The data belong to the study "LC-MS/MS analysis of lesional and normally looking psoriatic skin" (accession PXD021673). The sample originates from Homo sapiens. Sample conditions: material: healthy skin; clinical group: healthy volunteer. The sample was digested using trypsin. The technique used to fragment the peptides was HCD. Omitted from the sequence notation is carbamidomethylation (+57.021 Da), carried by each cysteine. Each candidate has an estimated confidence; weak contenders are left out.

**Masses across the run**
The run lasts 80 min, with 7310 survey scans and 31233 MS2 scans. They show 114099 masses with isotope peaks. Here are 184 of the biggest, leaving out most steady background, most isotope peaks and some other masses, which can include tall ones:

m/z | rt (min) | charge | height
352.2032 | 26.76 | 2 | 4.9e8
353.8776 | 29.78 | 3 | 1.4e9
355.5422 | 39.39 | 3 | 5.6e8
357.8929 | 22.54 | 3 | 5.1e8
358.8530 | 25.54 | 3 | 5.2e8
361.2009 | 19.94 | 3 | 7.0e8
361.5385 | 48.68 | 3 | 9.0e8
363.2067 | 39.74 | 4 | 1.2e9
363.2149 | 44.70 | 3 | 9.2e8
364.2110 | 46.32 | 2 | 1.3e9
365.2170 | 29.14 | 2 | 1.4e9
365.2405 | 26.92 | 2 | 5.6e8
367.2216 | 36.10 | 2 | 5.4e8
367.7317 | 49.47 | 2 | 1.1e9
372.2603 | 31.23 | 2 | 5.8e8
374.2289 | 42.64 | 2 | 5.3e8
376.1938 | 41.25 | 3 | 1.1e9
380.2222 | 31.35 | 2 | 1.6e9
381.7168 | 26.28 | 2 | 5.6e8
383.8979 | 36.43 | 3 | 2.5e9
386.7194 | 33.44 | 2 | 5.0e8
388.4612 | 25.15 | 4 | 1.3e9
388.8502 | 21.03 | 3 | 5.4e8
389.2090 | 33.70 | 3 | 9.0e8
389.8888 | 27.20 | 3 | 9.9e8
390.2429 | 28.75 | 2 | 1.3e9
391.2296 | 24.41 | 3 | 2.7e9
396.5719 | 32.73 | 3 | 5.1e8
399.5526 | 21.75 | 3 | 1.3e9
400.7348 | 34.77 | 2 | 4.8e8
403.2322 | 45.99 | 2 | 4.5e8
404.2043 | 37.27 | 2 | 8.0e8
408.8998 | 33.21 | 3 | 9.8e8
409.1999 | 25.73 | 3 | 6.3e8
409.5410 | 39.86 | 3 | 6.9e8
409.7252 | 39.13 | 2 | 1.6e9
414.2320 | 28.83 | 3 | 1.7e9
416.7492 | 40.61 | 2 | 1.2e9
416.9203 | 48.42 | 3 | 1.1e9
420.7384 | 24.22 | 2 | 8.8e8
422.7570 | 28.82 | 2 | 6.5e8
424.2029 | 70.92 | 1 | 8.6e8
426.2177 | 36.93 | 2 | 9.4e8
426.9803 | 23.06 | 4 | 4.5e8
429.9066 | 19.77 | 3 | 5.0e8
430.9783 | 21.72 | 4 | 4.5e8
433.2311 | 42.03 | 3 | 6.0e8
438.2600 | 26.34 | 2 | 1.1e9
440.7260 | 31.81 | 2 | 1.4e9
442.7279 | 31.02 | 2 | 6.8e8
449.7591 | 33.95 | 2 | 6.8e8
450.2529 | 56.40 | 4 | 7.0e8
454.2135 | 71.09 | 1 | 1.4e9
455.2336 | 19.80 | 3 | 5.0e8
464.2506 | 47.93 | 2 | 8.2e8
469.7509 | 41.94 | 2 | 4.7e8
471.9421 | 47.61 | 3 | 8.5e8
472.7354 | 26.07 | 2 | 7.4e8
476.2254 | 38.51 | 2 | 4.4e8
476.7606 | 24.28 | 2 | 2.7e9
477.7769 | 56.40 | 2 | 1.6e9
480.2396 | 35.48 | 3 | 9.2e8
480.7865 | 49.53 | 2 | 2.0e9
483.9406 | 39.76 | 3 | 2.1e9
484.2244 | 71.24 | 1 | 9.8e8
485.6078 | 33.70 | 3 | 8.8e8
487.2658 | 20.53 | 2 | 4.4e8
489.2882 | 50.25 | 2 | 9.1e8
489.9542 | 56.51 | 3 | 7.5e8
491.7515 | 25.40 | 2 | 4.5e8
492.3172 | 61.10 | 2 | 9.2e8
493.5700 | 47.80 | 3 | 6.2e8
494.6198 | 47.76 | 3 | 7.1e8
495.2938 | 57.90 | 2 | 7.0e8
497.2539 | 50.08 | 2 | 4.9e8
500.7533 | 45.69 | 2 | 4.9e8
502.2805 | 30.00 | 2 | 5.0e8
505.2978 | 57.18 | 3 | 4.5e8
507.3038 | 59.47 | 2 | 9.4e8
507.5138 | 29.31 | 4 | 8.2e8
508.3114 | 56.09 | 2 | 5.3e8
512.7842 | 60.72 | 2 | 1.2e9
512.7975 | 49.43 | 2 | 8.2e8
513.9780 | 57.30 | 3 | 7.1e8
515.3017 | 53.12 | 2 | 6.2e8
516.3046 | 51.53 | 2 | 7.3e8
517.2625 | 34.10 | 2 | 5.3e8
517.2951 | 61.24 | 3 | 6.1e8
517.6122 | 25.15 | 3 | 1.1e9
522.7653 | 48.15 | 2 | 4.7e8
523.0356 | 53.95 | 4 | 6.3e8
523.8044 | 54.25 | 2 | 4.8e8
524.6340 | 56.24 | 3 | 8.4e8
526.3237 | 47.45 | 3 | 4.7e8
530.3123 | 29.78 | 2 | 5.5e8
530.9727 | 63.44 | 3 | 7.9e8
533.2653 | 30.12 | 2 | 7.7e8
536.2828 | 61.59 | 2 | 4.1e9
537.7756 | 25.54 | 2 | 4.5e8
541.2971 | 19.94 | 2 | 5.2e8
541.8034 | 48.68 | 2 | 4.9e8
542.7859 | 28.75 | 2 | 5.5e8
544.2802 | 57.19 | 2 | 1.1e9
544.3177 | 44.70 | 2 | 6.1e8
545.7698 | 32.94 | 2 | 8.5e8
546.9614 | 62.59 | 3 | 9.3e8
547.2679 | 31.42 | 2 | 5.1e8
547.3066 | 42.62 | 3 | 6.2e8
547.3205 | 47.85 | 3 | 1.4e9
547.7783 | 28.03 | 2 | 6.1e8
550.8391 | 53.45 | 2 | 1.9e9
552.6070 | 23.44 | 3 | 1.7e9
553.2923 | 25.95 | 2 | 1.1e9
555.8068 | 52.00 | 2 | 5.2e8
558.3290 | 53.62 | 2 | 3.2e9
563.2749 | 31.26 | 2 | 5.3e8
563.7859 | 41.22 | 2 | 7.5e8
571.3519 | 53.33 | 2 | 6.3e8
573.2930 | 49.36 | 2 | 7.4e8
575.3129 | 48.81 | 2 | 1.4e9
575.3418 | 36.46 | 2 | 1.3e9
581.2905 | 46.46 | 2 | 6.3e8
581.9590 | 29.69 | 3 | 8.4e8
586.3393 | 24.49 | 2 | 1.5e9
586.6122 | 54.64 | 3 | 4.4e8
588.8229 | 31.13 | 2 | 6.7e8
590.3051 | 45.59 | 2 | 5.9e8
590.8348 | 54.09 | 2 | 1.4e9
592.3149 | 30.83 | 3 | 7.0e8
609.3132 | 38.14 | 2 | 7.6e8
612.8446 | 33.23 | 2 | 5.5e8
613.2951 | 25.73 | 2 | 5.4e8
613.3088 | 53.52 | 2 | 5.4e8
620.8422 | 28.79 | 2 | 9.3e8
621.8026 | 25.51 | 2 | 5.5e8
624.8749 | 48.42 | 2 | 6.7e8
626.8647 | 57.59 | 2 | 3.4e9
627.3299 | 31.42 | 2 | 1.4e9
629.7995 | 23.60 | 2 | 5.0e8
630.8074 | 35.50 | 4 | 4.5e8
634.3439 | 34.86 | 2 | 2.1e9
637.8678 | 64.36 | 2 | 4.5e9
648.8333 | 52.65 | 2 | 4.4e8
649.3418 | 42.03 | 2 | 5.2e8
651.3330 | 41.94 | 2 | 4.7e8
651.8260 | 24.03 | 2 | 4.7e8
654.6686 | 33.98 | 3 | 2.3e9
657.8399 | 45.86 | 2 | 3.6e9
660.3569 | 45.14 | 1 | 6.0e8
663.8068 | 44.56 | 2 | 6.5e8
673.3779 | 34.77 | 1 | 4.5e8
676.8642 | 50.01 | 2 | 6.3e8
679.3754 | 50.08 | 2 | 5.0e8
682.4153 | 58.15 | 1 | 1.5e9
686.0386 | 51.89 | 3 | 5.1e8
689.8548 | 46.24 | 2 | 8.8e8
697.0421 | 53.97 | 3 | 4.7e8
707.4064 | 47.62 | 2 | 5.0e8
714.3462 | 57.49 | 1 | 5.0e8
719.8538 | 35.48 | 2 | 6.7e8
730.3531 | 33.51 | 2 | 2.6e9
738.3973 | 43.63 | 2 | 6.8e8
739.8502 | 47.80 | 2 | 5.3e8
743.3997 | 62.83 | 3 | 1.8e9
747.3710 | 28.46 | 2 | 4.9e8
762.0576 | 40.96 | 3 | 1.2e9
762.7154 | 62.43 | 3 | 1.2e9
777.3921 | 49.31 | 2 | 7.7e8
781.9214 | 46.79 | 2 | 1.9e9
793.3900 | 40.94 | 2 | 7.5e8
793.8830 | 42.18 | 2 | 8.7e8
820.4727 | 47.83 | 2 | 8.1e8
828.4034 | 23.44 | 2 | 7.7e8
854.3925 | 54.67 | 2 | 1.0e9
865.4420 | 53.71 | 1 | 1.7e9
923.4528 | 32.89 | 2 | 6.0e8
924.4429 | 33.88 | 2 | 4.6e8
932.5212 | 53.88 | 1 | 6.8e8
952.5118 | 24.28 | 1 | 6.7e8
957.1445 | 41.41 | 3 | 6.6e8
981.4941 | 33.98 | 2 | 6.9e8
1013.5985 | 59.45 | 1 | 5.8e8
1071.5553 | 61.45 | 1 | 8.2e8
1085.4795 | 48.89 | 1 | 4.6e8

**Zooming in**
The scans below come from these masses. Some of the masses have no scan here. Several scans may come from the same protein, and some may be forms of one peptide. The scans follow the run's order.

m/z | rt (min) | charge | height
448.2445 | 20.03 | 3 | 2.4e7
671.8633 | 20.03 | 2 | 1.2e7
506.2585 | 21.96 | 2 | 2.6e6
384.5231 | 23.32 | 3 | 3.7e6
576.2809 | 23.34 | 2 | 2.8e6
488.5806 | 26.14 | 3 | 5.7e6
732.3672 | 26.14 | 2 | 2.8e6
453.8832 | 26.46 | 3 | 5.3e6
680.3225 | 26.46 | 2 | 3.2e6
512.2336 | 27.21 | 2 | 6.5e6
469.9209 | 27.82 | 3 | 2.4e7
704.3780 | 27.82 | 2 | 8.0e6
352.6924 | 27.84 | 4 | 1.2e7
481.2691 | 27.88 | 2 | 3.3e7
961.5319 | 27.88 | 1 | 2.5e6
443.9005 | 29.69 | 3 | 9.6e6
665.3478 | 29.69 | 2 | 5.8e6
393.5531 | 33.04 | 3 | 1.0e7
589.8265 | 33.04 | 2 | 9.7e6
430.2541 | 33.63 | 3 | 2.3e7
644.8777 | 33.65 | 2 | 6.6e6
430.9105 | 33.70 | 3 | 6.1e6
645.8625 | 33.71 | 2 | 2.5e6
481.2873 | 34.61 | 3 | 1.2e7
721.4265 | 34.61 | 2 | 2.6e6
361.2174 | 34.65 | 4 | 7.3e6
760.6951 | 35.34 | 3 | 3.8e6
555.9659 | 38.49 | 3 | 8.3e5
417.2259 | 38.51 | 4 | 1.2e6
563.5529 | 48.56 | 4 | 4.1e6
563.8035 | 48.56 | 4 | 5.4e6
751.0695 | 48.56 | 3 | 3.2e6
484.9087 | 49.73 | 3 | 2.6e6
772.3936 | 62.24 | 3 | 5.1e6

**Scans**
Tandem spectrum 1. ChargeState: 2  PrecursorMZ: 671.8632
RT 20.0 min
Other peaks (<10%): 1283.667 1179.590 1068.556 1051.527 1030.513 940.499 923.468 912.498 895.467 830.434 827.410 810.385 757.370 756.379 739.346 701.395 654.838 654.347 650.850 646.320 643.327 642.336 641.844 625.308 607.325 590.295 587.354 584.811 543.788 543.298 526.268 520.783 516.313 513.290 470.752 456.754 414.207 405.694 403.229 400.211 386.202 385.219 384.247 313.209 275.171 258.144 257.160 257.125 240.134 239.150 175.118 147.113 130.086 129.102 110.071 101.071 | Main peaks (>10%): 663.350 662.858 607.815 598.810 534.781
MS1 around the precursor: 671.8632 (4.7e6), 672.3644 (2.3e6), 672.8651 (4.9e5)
Peak assignments: 663.350: precursor-NH3++, 598.810: b10++, 662.858: precursor-H2O++, 534.781: b9++, 584.811: y10-H2O++, 642.336: b5, 923.468: b8-NH3, 258.144: y2-NH3, 1051.527: b9-NH3, 1068.556: b9, 129.102: y1-H2O, 470.752: b8++, 810.385: b7-NH3, 940.499: b8, 386.202: y3-NH3, 275.171: y2, 701.395: y6, 257.160: y2-H2O, 385.219: y3-H2O, 101.071: imm(Q), 513.290: b4, 830.434: y7, 147.113: y1, 403.229: y3, 590.295: b10-NH3++, 587.354: y5, 1030.513: y9, 313.209: b2, 526.268: b9-NH3++, 414.207: b7++, 516.313: y4, 1179.590: b10-NH3, 384.247: b3, 739.346: b6-NH3, 912.498: a8, 405.694: b7-NH3++, 130.086: y1-NH3, 257.125: internal QQ, 756.379: b6, 827.410: b7, 625.308: b5-NH3
Best hit: RRAEENALQQK, firm

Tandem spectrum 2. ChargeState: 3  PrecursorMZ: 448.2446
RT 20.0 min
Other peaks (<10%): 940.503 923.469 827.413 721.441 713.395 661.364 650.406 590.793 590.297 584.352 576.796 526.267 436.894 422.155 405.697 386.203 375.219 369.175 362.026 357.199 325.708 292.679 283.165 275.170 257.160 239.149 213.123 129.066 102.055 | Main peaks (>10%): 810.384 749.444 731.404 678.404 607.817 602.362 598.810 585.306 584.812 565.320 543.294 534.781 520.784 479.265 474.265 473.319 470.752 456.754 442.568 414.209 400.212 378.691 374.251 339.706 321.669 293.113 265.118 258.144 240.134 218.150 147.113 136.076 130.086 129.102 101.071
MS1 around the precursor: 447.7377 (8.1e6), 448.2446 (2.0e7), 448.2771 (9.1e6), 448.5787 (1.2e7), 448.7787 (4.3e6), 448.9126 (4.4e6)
Same neutral mass as scan 1, in a different charge state and at about the same time. The peaks in common include that scan's b7, b7++, b8, b8++, b9++, b10++, y1 and y2.
Peak assignments: 534.781: b9++, 414.209: b7++, 470.752: b8++, 129.102: y1-H2O, 147.113: y1, 101.071: imm(Q), 442.568: precursor-NH3+++, 130.086: y1-NH3, 598.810: b10++, 378.691: b6++, 258.144: y2-NH3, 584.812: y10-H2O++, 810.384: b7-NH3, 321.669: b5++, 257.160: y2-H2O, 590.793: b10-NH3++ 13C, 275.170: y2, 590.297: b10-NH3++, 827.413: b7, 386.203: y3-NH3, 405.697: b7-NH3++, 940.503: b8, 526.267: b9-NH3++, 923.469: b8-NH3, 102.055: imm(E)
Best hit: RRAEENALQQK, firm

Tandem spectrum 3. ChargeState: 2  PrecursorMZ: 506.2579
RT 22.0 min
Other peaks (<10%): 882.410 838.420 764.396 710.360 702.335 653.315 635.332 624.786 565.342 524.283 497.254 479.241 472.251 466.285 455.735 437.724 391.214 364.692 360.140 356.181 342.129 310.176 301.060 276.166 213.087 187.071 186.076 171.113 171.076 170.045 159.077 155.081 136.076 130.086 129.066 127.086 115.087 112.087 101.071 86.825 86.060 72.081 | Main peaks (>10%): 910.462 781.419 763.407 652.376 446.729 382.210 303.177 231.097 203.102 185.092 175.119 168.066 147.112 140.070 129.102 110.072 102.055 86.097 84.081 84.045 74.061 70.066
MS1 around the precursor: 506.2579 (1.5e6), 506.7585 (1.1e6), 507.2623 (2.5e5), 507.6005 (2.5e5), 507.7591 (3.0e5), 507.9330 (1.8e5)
Peak assignments: 781.419: y6, 203.102: a2, 231.097: b2, 652.376: y5, 129.102: y1-H2O, 84.081: imm(K-NH3), 74.061: a1, 446.729: y7-H2O++, 84.045: imm(E-H2O), 763.407: y6-H2O, 102.055: imm(E), 147.112: y1, 910.462: y7, 382.210: y6-H2O++, 72.081: imm(V), 565.342: y4, 764.396: y6-NH3, 455.735: y7++, 130.086: y1-NH3, 391.214: y6++, 497.254: precursor-H2O++, 213.087: b2-H2O, 136.076: imm(Y), 112.087: imm(R-NH3), 310.176: y2, 360.140: b3, 702.335: b6, 472.251: internal ESVR, 342.129: b3-H2O
Best hit: TEESVRYK, firm

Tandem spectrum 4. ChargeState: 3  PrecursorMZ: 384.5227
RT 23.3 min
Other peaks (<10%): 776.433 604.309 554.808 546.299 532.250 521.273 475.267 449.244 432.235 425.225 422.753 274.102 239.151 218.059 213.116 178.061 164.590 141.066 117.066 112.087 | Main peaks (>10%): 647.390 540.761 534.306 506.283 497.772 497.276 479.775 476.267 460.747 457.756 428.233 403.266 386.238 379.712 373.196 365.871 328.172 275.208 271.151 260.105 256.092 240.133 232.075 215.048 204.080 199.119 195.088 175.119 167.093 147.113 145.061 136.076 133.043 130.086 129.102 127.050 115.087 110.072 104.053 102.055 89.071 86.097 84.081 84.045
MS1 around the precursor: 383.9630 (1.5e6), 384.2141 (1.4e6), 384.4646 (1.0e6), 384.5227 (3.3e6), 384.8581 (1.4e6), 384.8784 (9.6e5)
Peak assignments: 86.097: imm(L/I), 129.102: y1-H2O, 84.081: imm(K-NH3), 534.306: y4, 647.390: y5, 147.113: y1, 275.208: y2, 102.055: imm(E), 104.053: imm(M), 256.092: internal GSE-H2O, 460.747: y8++, 130.086: y1-NH3, 133.043: imm(C(cam)), 204.080: a2, 232.075: b2, 379.712: y6-H2O++, 403.266: y3, 540.761: y9++, 84.045: imm(E-H2O), 386.238: y3-NH3, 776.433: y6, 274.102: internal GSE, 532.250: y9-NH3++, 432.235: y7++
Best hit: ACGSEIMQKK, firm

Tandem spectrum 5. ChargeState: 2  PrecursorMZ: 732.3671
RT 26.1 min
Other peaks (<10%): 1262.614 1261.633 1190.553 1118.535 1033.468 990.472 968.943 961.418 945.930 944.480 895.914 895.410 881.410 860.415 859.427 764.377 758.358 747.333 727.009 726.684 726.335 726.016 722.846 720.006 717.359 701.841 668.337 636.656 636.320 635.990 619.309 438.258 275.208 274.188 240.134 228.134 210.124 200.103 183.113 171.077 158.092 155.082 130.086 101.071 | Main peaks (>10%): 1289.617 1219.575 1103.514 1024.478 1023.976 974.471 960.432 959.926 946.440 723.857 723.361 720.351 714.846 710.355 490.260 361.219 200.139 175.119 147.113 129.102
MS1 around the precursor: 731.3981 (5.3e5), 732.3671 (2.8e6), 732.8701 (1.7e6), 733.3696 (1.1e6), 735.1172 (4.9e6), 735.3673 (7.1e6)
Peak assignments: 723.857: precursor-NH3++, 723.361: precursor-H2O++, 175.119: y1, 1219.575: y10-NH3, 361.219: y3, 200.139: a2, 490.260: y4, 720.351: y6, 1289.617: b11, 1103.514: b9, 974.471: b8, 990.472: y8-NH3, 101.071: a1, 228.134: b2, 859.427: y7-NH3, 1118.535: y9-NH3, 158.092: y1-NH3, 1190.553: b10, 619.309: y5, 274.188: y2, 668.337: y11++, 210.124: b2-H2O
Best hit: QVTQMRTEESVR, firm

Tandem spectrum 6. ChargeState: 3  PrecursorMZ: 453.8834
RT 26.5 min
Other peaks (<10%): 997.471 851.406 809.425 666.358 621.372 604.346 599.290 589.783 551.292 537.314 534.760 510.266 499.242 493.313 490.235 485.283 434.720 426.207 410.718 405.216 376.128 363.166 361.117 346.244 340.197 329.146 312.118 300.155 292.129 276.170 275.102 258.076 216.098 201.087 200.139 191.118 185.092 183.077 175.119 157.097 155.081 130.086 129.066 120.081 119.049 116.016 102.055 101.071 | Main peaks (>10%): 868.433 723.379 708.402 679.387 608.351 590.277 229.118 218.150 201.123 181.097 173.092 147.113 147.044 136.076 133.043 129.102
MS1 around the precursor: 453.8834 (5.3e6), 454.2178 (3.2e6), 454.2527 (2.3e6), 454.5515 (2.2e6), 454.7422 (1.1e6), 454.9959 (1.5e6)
Peak assignments: 136.076: imm(Y), 201.123: y2-NH3, 129.102: y1-H2O, 708.402: y6, 868.433: y7, 133.043: imm(C(cam)), 173.092: internal AE-CO, 218.150: y2, 147.113: y1, 590.277: y10-NH3++, 434.720: y7++, 292.129: b2, 493.313: y4, 490.235: y8-H2O++, 534.760: y9++, 201.087: internal AE, 130.086: y1-NH3, 102.055: imm(E), 346.244: y3, 120.081: imm(F), 275.102: b2-NH3, 589.783: y10-H2O++, 101.071: imm(Q), 276.170: internal FK, 621.372: y5, 376.128: internal CSQ, 499.242: y8++, 426.207: y7-NH3++, 363.166: b3, 183.077: internal AE-H2O, 997.471: y8, 329.146: internal QAE, 604.346: y5-NH3, 200.139: y2-H2O, 216.098: internal SQ, 361.117: internal AEC, 851.406: y7-NH3
Best hit: YQAECSQFKAK, firm

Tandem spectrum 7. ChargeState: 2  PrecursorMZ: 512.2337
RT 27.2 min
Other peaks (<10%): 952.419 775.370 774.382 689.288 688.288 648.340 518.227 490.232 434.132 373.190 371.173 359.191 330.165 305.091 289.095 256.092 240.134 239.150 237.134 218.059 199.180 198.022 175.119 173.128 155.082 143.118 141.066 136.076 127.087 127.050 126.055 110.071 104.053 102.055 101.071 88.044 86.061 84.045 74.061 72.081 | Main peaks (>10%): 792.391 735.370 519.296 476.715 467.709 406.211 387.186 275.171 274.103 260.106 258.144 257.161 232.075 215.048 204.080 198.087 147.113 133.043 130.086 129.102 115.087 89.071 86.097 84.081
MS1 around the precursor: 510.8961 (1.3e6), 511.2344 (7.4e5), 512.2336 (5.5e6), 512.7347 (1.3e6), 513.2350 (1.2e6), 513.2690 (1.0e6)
Compared with scan 4, the neutral mass is about 128.09 Da lighter. Shared peaks include scan 4's b2 and y1. Moved by the same mass, divided by the ion's charge: scan 4's y3 to 275.171 (y2 here), y4 to 406.211 (y3 here), y5 to 519.296 (y4 here), y6 to 648.340 (y5 here), y9++ to 476.715 (y8++ here).
Peak assignments: 792.391: y7, 232.075: b2, 406.211: y3, 204.080: a2, 129.102: y1-H2O, 275.171: y2, 147.113: y1, 86.097: imm(L/I), 258.144: y2-NH3, 84.081: imm(K-NH3), 519.296: y4, 735.370: y6, 476.715: y8++, 257.161: y2-H2O, 387.186: internal GSEI, 130.086: y1-NH3, 274.103: internal GSE, 133.043: imm(C(cam)), 467.709: y8-H2O++, 260.106: internal MQ, 648.340: y5, 218.059: internal CG, 102.055: imm(E), 104.053: imm(M), 256.092: internal GSE-H2O, 84.045: imm(E-H2O), 775.370: y7-NH3, 101.071: imm(Q), 774.382: y7-H2O, 305.091: internal CGS, 434.132: internal CGSE, 330.165: internal SEI, 952.419: y8, 289.095: b3, 373.190: internal IMQ
Best hit: ACGSEIMQK, firm

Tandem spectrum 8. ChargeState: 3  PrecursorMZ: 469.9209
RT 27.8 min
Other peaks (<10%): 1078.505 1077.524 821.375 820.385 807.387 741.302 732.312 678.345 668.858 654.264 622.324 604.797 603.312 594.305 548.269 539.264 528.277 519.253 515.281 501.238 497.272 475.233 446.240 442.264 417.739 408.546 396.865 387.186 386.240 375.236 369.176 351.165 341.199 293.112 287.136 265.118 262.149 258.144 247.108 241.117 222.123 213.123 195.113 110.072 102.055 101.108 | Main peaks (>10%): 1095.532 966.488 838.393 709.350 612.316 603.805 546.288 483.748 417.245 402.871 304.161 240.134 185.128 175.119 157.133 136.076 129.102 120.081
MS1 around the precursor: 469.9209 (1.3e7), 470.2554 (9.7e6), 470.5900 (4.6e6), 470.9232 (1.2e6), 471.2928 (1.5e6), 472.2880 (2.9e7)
Peak assignments: 157.133: a2, 612.316: y9++, 709.350: y5, 417.245: y3, 838.393: y6, 546.288: y4, 966.488: y7, 175.119: y1, 240.134: internal KE-H2O, 1095.532: y8, 136.076: imm(Y), 603.805: y9-NH3++, 304.161: y2, 483.748: y7++, 185.128: b2, 539.264: y8-H2O++, 603.312: y9-H2O++, 408.546: y9+++, 258.144: internal KE, 548.269: y8++, 668.858: y10++, 820.385: y6-H2O, 102.055: imm(E), 386.240: internal KEK, 528.277: y4-H2O, 446.240: y10+++, 1077.524: y8-H2O, 515.281: internal KEKE, 387.186: internal EKE, 369.176: internal EKE-H2O, 293.112: internal EY, 475.233: y7-NH3++, 287.136: y2-NH3, 265.118: internal EY-CO, 1078.505: y8-NH3, 341.199: b6-H2O++, 213.123: b4-NH3++, 821.375: y6-NH3, 442.264: b4, 101.108: imm(K)
Best hit: AIKEKEYEIER, firm

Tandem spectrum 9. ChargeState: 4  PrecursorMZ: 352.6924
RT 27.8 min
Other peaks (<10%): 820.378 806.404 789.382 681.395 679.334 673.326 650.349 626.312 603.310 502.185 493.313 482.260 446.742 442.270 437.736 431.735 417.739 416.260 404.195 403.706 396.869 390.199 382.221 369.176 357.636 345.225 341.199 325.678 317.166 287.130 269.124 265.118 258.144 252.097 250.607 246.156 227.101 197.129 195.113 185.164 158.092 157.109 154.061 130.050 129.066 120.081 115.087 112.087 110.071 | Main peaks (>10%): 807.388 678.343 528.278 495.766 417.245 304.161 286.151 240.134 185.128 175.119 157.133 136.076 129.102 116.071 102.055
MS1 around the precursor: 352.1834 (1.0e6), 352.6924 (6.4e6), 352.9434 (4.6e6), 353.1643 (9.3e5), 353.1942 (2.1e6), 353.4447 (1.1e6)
Same neutral mass as scan 8, at another charge and at about the same time. Shared peaks include that scan's b2, b4, y1, y2 and y3.
Peak assignments: 304.161: y2, 157.133: a2, 175.119: y1, 136.076: imm(Y), 286.151: y2-H2O, 417.245: y3, 102.055: imm(E), 185.128: b2, 240.134: internal KE-H2O, 528.278: y4-H2O, 112.087: imm(R-NH3), 158.092: y1-NH3, 258.144: internal KE, 603.310: y9-H2O++, 681.395: b6-H2O, 431.735: b7++, 442.270: b4, 157.109: y1-H2O, 341.199: b6-H2O++, 820.378: y6-H2O
Best hit: AIKEKEYEIER, firm

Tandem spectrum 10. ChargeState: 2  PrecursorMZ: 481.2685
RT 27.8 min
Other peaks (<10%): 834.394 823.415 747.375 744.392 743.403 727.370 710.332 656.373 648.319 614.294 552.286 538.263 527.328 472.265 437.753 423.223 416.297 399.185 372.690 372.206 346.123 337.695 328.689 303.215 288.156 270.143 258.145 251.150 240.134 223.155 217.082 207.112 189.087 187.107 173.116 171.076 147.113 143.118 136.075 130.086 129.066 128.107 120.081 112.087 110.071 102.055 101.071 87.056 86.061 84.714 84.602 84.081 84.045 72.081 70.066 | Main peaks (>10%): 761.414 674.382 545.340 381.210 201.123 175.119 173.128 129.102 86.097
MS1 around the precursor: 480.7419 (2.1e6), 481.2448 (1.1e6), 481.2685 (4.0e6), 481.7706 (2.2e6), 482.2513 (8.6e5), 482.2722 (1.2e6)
Peak assignments: 173.128: a2, 761.414: y6, 86.097: imm(L/I), 201.123: b2, 381.210: y6++, 545.340: y4, 175.119: y1, 674.382: y5, 84.081: imm(K-NH3), 416.297: y3, 217.082: internal SE, 437.753: y7++, 472.265: precursor-H2O++, 346.123: internal SEE, 743.403: y6-H2O, 744.392: y6-NH3, 102.055: imm(E), 189.087: internal SE-CO, 303.215: y2, 328.689: y5-H2O++, 288.156: b3, 372.206: y6-H2O++, 270.143: b3-H2O, 84.045: imm(E-H2O), 656.373: y5-H2O, 112.087: imm(R-NH3), 337.695: y5++, 527.328: y4-H2O, 399.185: b4-H2O
Best hit: SLSEEIKR, firm
Probably co-isolated: HLTGEFEK/2 at m/z 480.74, with 147.113: y1, 251.150: b2, 423.223: y3, 538.263: b5, 710.332: y6, 823.415: y7

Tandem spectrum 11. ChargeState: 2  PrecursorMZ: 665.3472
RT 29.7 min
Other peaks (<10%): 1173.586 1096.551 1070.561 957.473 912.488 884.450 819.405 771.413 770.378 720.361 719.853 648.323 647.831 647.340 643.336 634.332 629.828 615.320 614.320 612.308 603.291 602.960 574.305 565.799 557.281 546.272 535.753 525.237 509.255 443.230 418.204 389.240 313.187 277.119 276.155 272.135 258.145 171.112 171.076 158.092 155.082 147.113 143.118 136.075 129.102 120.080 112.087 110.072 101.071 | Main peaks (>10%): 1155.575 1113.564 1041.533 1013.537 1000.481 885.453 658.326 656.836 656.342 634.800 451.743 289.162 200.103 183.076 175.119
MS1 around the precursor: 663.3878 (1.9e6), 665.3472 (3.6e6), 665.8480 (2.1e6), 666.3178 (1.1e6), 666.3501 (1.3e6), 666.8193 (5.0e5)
Peak assignments: 451.743: y7++, 200.103: b2, 289.162: y2, 656.836: precursor-NH3++, 175.119: y1, 1041.533: b9, 1000.481: y8-NH3, 656.342: precursor-H2O++, 1113.564: y9-NH3, 658.326: y5-NH3, 183.076: b2-NH3, 1155.575: b10, 1013.537: a9, 885.453: y7-NH3, 443.230: y7-NH3++, 557.281: y4-NH3, 112.087: imm(R-NH3), 272.135: y2-NH3, 565.799: y9++, 509.255: y8++, 418.204: y3, 771.413: y6-NH3, 912.488: b8, 101.071: imm(Q), 158.092: y1-NH3, 574.305: y4, 629.828: y10++, 313.187: b3
Best hit: AQIDNLTRENR, firm

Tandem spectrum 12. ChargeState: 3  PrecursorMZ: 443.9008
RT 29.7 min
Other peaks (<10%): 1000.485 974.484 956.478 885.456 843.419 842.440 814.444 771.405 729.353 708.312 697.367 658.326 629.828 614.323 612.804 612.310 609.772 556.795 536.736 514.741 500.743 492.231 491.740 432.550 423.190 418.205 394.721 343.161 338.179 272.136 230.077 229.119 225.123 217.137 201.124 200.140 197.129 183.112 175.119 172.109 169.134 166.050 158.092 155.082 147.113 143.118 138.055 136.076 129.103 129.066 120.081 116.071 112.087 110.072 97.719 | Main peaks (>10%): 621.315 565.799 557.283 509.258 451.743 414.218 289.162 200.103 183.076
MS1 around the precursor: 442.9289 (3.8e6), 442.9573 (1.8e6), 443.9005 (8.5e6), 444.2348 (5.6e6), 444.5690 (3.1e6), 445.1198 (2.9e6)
The same neutral mass as scan 11, at another charge and at about the same time. Shared peaks include scan 11's b2, y1, y2, y3, y7++, y8++, y9++ and y10++.
Peak assignments: 565.799: y9++, 451.743: y7++, 621.315: y10-NH3++, 509.258: y8++, 200.103: b2, 183.076: b2-NH3, 289.162: y2, 557.283: y4-NH3, 175.119: y1, 658.326: y5-NH3, 629.828: y10++, 500.743: y8-NH3++, 1000.485: y8-NH3, 338.179: y5++, 394.721: y6++, 112.087: imm(R-NH3), 418.205: y3, 343.161: internal IDN, 230.077: internal DN, 885.456: y7-NH3, 771.405: y6-NH3, 272.136: y2-NH3, 172.109: a2, 201.124: internal ID-CO, 556.795: y9-H2O++, 229.119: internal ID, 158.092: y1-NH3
Best hit: AQIDNLTRENR, firm

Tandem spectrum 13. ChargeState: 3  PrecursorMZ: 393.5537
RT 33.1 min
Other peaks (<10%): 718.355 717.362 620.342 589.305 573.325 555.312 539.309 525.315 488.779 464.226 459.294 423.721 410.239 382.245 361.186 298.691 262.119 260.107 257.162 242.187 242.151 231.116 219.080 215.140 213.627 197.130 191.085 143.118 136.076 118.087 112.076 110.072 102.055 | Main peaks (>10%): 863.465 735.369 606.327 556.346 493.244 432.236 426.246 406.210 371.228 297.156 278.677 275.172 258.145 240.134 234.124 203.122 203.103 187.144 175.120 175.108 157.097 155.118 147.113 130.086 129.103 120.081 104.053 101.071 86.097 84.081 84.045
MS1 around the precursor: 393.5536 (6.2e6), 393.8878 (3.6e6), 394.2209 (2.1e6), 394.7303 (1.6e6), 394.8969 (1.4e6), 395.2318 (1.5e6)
Peak assignments: 129.103: y1-H2O, 86.097: imm(L/I), 130.086: y1-NH3, 84.081: imm(K-NH3), 493.244: y4, 175.108: a2, 735.369: y6, 84.045: imm(E-H2O), 101.071: imm(Q), 147.113: y1, 258.145: y2-NH3, 432.236: y7++, 104.053: imm(M), 863.465: y7, 203.103: b2, 406.210: y3, 275.172: y2, 371.228: internal IKE, 606.327: y5, 717.362: y6-H2O, 257.162: y2-H2O, 423.721: y7-NH3++, 573.325: b5, 102.055: imm(E), 488.779: y8++, 589.305: y5-NH3, 555.312: b5-H2O
Best hit: TTIKEISMQK, firm

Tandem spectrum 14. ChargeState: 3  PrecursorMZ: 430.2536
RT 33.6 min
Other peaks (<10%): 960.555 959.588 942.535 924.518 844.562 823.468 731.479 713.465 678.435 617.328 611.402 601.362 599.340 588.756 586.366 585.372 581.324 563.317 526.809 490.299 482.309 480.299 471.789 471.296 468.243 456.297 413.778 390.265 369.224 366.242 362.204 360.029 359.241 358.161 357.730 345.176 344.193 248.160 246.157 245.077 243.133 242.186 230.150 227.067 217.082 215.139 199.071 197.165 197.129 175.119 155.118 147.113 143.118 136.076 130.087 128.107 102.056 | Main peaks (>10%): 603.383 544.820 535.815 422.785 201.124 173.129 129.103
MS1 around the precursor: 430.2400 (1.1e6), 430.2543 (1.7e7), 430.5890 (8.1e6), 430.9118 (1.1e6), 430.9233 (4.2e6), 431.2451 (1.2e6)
Peak assignments: 173.129: a2, 129.103: y1-H2O, 535.815: y9-H2O++, 544.820: y9++, 422.785: y7++, 603.383: y5, 201.124: b2, 731.479: y6, 480.299: y8++, 245.077: internal ED, 490.299: y4, 147.113: y1, 362.204: y3, 601.362: y10++, 242.186: internal LK, 366.242: y6++, 130.087: y1-NH3, 248.160: y2, 585.372: y5-H2O, 215.139: internal LE-CO, 358.161: internal LED, 227.067: internal ED-H2O, 102.056: imm(E), 844.562: y7, 471.789: y8-NH3++, 959.588: y8, 413.778: y7-H2O++, 357.730: y6-NH3++, 243.133: internal LE, 471.296: y8-H2O++, 230.150: y2-H2O, 217.082: internal ED-CO, 563.317: b10-NH3++, 345.176: y3-NH3, 344.193: y3-H2O, 713.465: y6-H2O
Best hit: SLEDLKLKNTK, firm

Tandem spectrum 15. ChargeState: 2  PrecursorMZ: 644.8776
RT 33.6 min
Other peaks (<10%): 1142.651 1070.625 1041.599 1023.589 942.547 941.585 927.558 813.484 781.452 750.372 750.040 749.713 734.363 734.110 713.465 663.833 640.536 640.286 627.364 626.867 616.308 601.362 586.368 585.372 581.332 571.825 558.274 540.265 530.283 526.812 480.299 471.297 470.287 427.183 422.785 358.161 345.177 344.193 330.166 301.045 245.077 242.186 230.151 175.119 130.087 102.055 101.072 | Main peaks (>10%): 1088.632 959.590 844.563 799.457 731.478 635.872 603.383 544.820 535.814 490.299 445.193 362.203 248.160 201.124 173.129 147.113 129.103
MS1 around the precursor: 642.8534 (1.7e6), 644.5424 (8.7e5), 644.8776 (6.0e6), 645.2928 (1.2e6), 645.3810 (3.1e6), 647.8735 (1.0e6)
Same neutral mass as scan 14, at another charge and at about the same time. Recurring here: scan 14's y5, y6, y7, y7++, y8, y8++, y9++ and y10++.
Peak assignments: 173.129: a2, 201.124: b2, 129.103: y1-H2O, 1088.632: y9, 603.383: y5, 731.478: y6, 445.193: b4, 959.590: y8, 544.820: y9++, 635.872: precursor-H2O++, 362.203: y3, 844.563: y7, 147.113: y1, 490.299: y4, 535.814: y9-H2O++, 248.160: y2, 799.457: b7, 480.299: y8++, 422.785: y7++, 601.362: y10++, 1070.625: y9-H2O, 130.087: y1-NH3, 330.166: b3, 558.274: b5, 530.283: a5, 245.077: internal ED, 585.372: y5-H2O, 242.186: internal LK, 358.161: internal LED, 427.183: b4-H2O, 102.055: imm(E), 1023.589: b9-H2O, 345.177: y3-NH3, 1142.651: b10, 941.585: y8-H2O, 927.558: b8, 344.193: y3-H2O, 1041.599: b9, 713.465: y6-H2O, 230.151: y2-H2O, 781.452: b7-H2O, 540.265: b5-H2O, 471.297: y8-H2O++, 571.825: b10++
Best hit: SLEDLKLKNTK, firm

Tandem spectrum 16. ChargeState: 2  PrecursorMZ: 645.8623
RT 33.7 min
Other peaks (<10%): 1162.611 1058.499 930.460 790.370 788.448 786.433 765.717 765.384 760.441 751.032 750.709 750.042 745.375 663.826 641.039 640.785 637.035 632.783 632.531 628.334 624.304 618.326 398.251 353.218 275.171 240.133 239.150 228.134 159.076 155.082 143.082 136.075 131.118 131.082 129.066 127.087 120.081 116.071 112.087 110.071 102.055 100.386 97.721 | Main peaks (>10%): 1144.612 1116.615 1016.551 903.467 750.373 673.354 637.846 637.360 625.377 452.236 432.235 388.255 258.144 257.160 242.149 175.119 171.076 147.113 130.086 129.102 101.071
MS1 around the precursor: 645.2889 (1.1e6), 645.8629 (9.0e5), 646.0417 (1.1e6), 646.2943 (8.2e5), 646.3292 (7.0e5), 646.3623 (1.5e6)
Peak assignments: 903.467: b7, 129.102: y1-H2O, 1016.551: b8, 147.113: y1, 1144.612: b9, 258.144: y2-NH3, 130.086: y1-NH3, 101.071: imm(Q), 388.255: y3, 452.236: b7++, 242.149: b2, 257.160: y2-H2O, 625.377: b5, 1116.615: a9, 275.171: y2, 398.251: b3, 788.448: b6, 136.075: imm(Y), 760.441: a6, 228.134: internal VQ, 112.087: imm(R-NH3)
Best hit: LQRVQYDLQK, firm

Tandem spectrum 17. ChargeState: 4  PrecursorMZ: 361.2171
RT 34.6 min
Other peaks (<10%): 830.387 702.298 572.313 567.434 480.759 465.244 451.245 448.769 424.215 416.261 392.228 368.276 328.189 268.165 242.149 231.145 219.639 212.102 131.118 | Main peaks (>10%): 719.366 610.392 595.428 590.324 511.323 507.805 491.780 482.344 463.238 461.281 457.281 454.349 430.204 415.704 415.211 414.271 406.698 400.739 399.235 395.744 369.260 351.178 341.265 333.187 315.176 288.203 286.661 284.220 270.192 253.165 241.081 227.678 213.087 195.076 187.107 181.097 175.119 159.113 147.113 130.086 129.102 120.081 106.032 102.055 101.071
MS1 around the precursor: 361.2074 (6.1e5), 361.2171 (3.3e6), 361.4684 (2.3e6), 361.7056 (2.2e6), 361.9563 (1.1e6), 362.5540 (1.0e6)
Peak assignments: 482.344: b4, 415.704: y7-NH3++, 369.260: b3, 415.211: y7-H2O++, 461.281: y4, 270.192: b2, 253.165: b2-NH3, 454.349: a4, 590.324: y5, 719.366: y6, 129.102: y1-H2O, 341.265: a3, 147.113: y1, 351.178: y6-H2O++, 286.661: y5-H2O++, 130.086: y1-NH3, 102.055: imm(E), 595.428: b5, 315.176: internal GTR, 101.071: imm(Q), 242.149: internal LQ, 480.759: y8++, 231.145: y4++, 424.215: y7++, 567.434: a5, 572.313: y5-H2O
Best hit: LRVLLQEEGTRK, firm

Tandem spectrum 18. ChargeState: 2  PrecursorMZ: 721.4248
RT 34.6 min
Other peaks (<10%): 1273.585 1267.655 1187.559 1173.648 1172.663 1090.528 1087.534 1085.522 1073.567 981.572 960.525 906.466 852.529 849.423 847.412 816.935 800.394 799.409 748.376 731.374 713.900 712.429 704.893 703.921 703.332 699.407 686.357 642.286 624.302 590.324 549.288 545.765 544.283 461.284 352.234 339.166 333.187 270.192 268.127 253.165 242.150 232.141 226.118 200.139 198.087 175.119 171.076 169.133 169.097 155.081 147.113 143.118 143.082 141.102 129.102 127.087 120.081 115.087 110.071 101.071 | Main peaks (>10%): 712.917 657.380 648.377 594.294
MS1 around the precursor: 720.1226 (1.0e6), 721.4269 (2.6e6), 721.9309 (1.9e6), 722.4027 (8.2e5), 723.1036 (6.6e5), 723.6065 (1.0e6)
The same neutral mass as scan 17, at another charge and at about the same time. Recurring here: that scan's b2, y1, y4 and y5.
Peak assignments: 712.917: precursor-NH3++, 648.377: b11++, 712.429: precursor-H2O++, 129.102: y1-H2O, 253.165: b2-NH3, 981.572: b8, 461.284: y4, 852.529: b7, 1172.663: y10, 590.324: y5, 270.192: b2, 147.113: y1, 101.071: imm(Q), 352.234: b3-NH3
Best hit: LRVLLQEEGTRK, firm

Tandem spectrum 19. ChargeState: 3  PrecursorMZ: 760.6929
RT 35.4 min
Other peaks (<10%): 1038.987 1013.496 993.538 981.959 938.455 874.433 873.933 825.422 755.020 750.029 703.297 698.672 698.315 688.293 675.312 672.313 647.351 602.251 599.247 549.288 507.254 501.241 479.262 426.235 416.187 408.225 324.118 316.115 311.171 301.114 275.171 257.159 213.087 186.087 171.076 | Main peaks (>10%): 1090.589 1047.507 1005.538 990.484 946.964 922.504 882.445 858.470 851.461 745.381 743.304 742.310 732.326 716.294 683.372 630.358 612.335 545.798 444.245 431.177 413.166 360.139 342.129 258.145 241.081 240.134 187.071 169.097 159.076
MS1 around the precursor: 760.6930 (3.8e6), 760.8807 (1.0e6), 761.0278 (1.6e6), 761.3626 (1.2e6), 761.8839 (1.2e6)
Peak assignments: 159.076: a2, 858.470: y7, 1005.538: y8, 745.381: y6, 990.484: y16++, 187.071: b2, 882.445: y14++, 1047.507: y17++, 258.145: y2-NH3, 630.358: y5, 946.964: y15++, 755.020: precursor-NH3+++, 1038.987: y17-NH3++, 703.297: b12-NH3++, 874.433: y14-NH3++ 13C, 275.171: y2, 301.114: b3, 938.455: y15-NH3++, 698.672: y17+++, 257.159: y2-H2O, 825.422: y13++, 981.959: y16-NH3++, 873.933: y14-NH3++
Best hit: DANSENCNKNKFLDQNLQK, firm

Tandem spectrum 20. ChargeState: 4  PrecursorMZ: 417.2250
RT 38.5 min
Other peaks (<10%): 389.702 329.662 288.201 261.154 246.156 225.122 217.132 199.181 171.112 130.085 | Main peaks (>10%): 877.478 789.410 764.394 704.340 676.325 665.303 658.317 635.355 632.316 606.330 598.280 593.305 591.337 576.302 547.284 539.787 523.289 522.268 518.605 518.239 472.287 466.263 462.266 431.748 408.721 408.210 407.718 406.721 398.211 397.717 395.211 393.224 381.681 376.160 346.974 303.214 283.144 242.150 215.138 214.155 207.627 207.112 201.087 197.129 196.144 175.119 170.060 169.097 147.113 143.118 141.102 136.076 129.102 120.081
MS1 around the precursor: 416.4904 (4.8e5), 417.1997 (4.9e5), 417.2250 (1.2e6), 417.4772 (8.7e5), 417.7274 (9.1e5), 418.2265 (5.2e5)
Peak assignments: 136.076: imm(Y), 175.119: y1, 676.325: y5, 547.284: y4, 197.129: b2-H2O, 303.214: y2, 789.410: y6, 207.627: y3-H2O++, 472.287: internal TRLT, 215.138: b2, 877.478: b7, 658.317: y5-H2O, 395.211: y6++, 329.662: y5-H2O++
Best hit: ITRLTYEIEDEKR, firm

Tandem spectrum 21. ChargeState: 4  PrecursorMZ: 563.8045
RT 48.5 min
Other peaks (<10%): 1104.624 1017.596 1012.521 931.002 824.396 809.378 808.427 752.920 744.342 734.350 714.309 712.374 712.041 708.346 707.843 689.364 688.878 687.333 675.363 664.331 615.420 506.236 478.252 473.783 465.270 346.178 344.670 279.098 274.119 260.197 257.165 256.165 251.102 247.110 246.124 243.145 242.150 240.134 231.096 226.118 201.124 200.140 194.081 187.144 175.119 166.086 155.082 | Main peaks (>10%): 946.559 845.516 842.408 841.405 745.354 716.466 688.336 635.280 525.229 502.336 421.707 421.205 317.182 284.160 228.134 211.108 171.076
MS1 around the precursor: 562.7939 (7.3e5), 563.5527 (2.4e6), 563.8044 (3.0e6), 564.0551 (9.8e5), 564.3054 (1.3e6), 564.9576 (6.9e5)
Peak assignments: 228.134: b2, 716.466: y6, 946.559: y8, 211.108: b2-NH3, 845.516: y7, 502.336: y4, 615.420: y5, 1017.596: y9, 260.197: y2, 473.783: y8++, 752.920: y14++, 808.427: y15-NH3++, 931.002: y17++, 200.140: a2, 675.363: y18+++, 1104.624: y10, 688.878: y13++, 465.270: y8-NH3++
Best hit: VQYDLQKANSSATETINKLK with an M+1 precursor, firm

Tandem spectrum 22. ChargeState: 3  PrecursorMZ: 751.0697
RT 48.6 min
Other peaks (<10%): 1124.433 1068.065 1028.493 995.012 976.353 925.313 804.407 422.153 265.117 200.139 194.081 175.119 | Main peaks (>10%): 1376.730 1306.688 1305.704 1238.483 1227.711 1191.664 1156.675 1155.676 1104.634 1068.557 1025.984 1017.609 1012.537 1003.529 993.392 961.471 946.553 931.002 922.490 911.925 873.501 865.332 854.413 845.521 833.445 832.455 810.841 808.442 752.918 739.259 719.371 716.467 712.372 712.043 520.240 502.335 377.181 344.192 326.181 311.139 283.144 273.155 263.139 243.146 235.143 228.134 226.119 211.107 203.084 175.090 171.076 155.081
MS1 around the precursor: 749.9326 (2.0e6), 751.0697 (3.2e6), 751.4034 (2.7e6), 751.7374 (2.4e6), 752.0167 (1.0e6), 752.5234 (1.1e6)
Peak assignments: 228.134: b2, 1012.537: y18++, 211.107: b2-NH3, 946.553: y8, 931.002: y17++, 716.467: y6, 1003.529: y18-H2O++, 1376.730: y13, 1305.704: y12, 502.335: y4, 873.501: y16++, 1017.609: y9, 845.521: y7, 752.918: y14++, 1104.634: y10, 1191.664: y11, 520.240: internal QYDL, 922.490: y17-NH3++, 808.442: y15-NH3++, 243.146: internal NK, 200.139: a2, 1068.065: y19-NH3++
Best hit: VQYDLQKANSSATETINKLK, firm

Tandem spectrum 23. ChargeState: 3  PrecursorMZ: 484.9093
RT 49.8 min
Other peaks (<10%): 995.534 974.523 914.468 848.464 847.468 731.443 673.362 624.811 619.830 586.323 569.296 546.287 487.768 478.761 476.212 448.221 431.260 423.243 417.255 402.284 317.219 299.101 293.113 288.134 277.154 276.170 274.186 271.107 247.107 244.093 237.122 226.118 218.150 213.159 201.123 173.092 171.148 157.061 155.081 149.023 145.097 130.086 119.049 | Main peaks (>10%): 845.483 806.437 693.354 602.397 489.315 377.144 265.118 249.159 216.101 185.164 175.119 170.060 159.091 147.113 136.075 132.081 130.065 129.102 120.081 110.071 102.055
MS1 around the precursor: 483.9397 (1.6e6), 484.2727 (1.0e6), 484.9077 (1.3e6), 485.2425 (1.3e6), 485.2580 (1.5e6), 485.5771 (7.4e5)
Peak assignments: 136.075: imm(Y), 489.315: y4, 159.091: imm(W), 602.397: y5, 845.483: y7, 175.119: y1, 102.055: imm(E), 974.523: y8, 569.296: y9++, 731.443: y6, 274.186: y2, 402.284: y3, 624.811: y10-H2O++, 478.761: y8-H2O++, 487.768: y8++, 423.243: y7++, 288.134: a2
Best hit: WEYENELSKVR, firm

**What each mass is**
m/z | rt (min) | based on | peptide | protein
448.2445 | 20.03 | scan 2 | RRAEENALQQK | DSP
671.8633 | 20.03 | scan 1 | RRAEENALQQK | DSP
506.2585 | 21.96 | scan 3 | TEESVRYK | DSP
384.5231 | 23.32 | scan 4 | ACGSEIMQKK | DSP
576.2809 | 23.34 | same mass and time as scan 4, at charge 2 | ACGSEIMQKK | DSP
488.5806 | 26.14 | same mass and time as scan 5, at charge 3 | QVTQMRTEESVR | DSP
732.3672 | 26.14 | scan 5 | QVTQMRTEESVR | DSP
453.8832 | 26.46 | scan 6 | YQAECSQFKAK | DSP
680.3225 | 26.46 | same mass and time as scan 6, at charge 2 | YQAECSQFKAK | DSP
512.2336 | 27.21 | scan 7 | ACGSEIMQK | DSP
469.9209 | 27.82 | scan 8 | AIKEKEYEIER | DSP
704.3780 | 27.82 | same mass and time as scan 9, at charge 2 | AIKEKEYEIER | DSP
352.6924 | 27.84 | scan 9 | AIKEKEYEIER | DSP
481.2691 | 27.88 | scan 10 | SLSEEIKR | DSP
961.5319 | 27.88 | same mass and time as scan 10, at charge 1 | SLSEEIKR | DSP
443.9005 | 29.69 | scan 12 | AQIDNLTRENR | DSP
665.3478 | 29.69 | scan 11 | AQIDNLTRENR | DSP
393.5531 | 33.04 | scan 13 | TTIKEISMQK | DSP
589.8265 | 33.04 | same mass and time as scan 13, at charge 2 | TTIKEISMQK | DSP
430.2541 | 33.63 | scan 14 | SLEDLKLKNTK | DSP
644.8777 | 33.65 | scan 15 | SLEDLKLKNTK | DSP
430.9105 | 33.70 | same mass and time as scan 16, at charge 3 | LQRVQYDLQK | DSP
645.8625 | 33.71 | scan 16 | LQRVQYDLQK | DSP
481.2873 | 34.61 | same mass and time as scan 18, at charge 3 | LRVLLQEEGTRK | DSP
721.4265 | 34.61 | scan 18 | LRVLLQEEGTRK | DSP
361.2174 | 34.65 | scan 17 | LRVLLQEEGTRK | DSP
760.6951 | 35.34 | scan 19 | DANSENCNKNKFLDQNLQK | DSP
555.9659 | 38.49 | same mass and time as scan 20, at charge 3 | ITRLTYEIEDEKR | DSP
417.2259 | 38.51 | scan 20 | ITRLTYEIEDEKR | DSP
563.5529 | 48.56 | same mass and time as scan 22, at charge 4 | VQYDLQKANSSATETINKLK | DSP
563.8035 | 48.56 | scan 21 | VQYDLQKANSSATETINKLK with an M+1 precursor | DSP
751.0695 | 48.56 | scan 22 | VQYDLQKANSSATETINKLK | DSP
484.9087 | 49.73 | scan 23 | WEYENELSKVR | DSP
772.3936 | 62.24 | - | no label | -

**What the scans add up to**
- Scans 1, 2, 3, 4, 5, 6, 7, 8, 9, 10, 11, 12, 13, 14, 15, 16, 17, 18, 19, 20, 21, 22 and 23: 17 peptides of Desmoplakin (DSP, P15924). These scans cover residues 1023-1033, 1046-1075, 1111-1123, 1163-1185, 1219-1228, 1268-1288, 1342-1352, 1393-1411, 1453-1466 and 1507-1529 of its 2871 residues.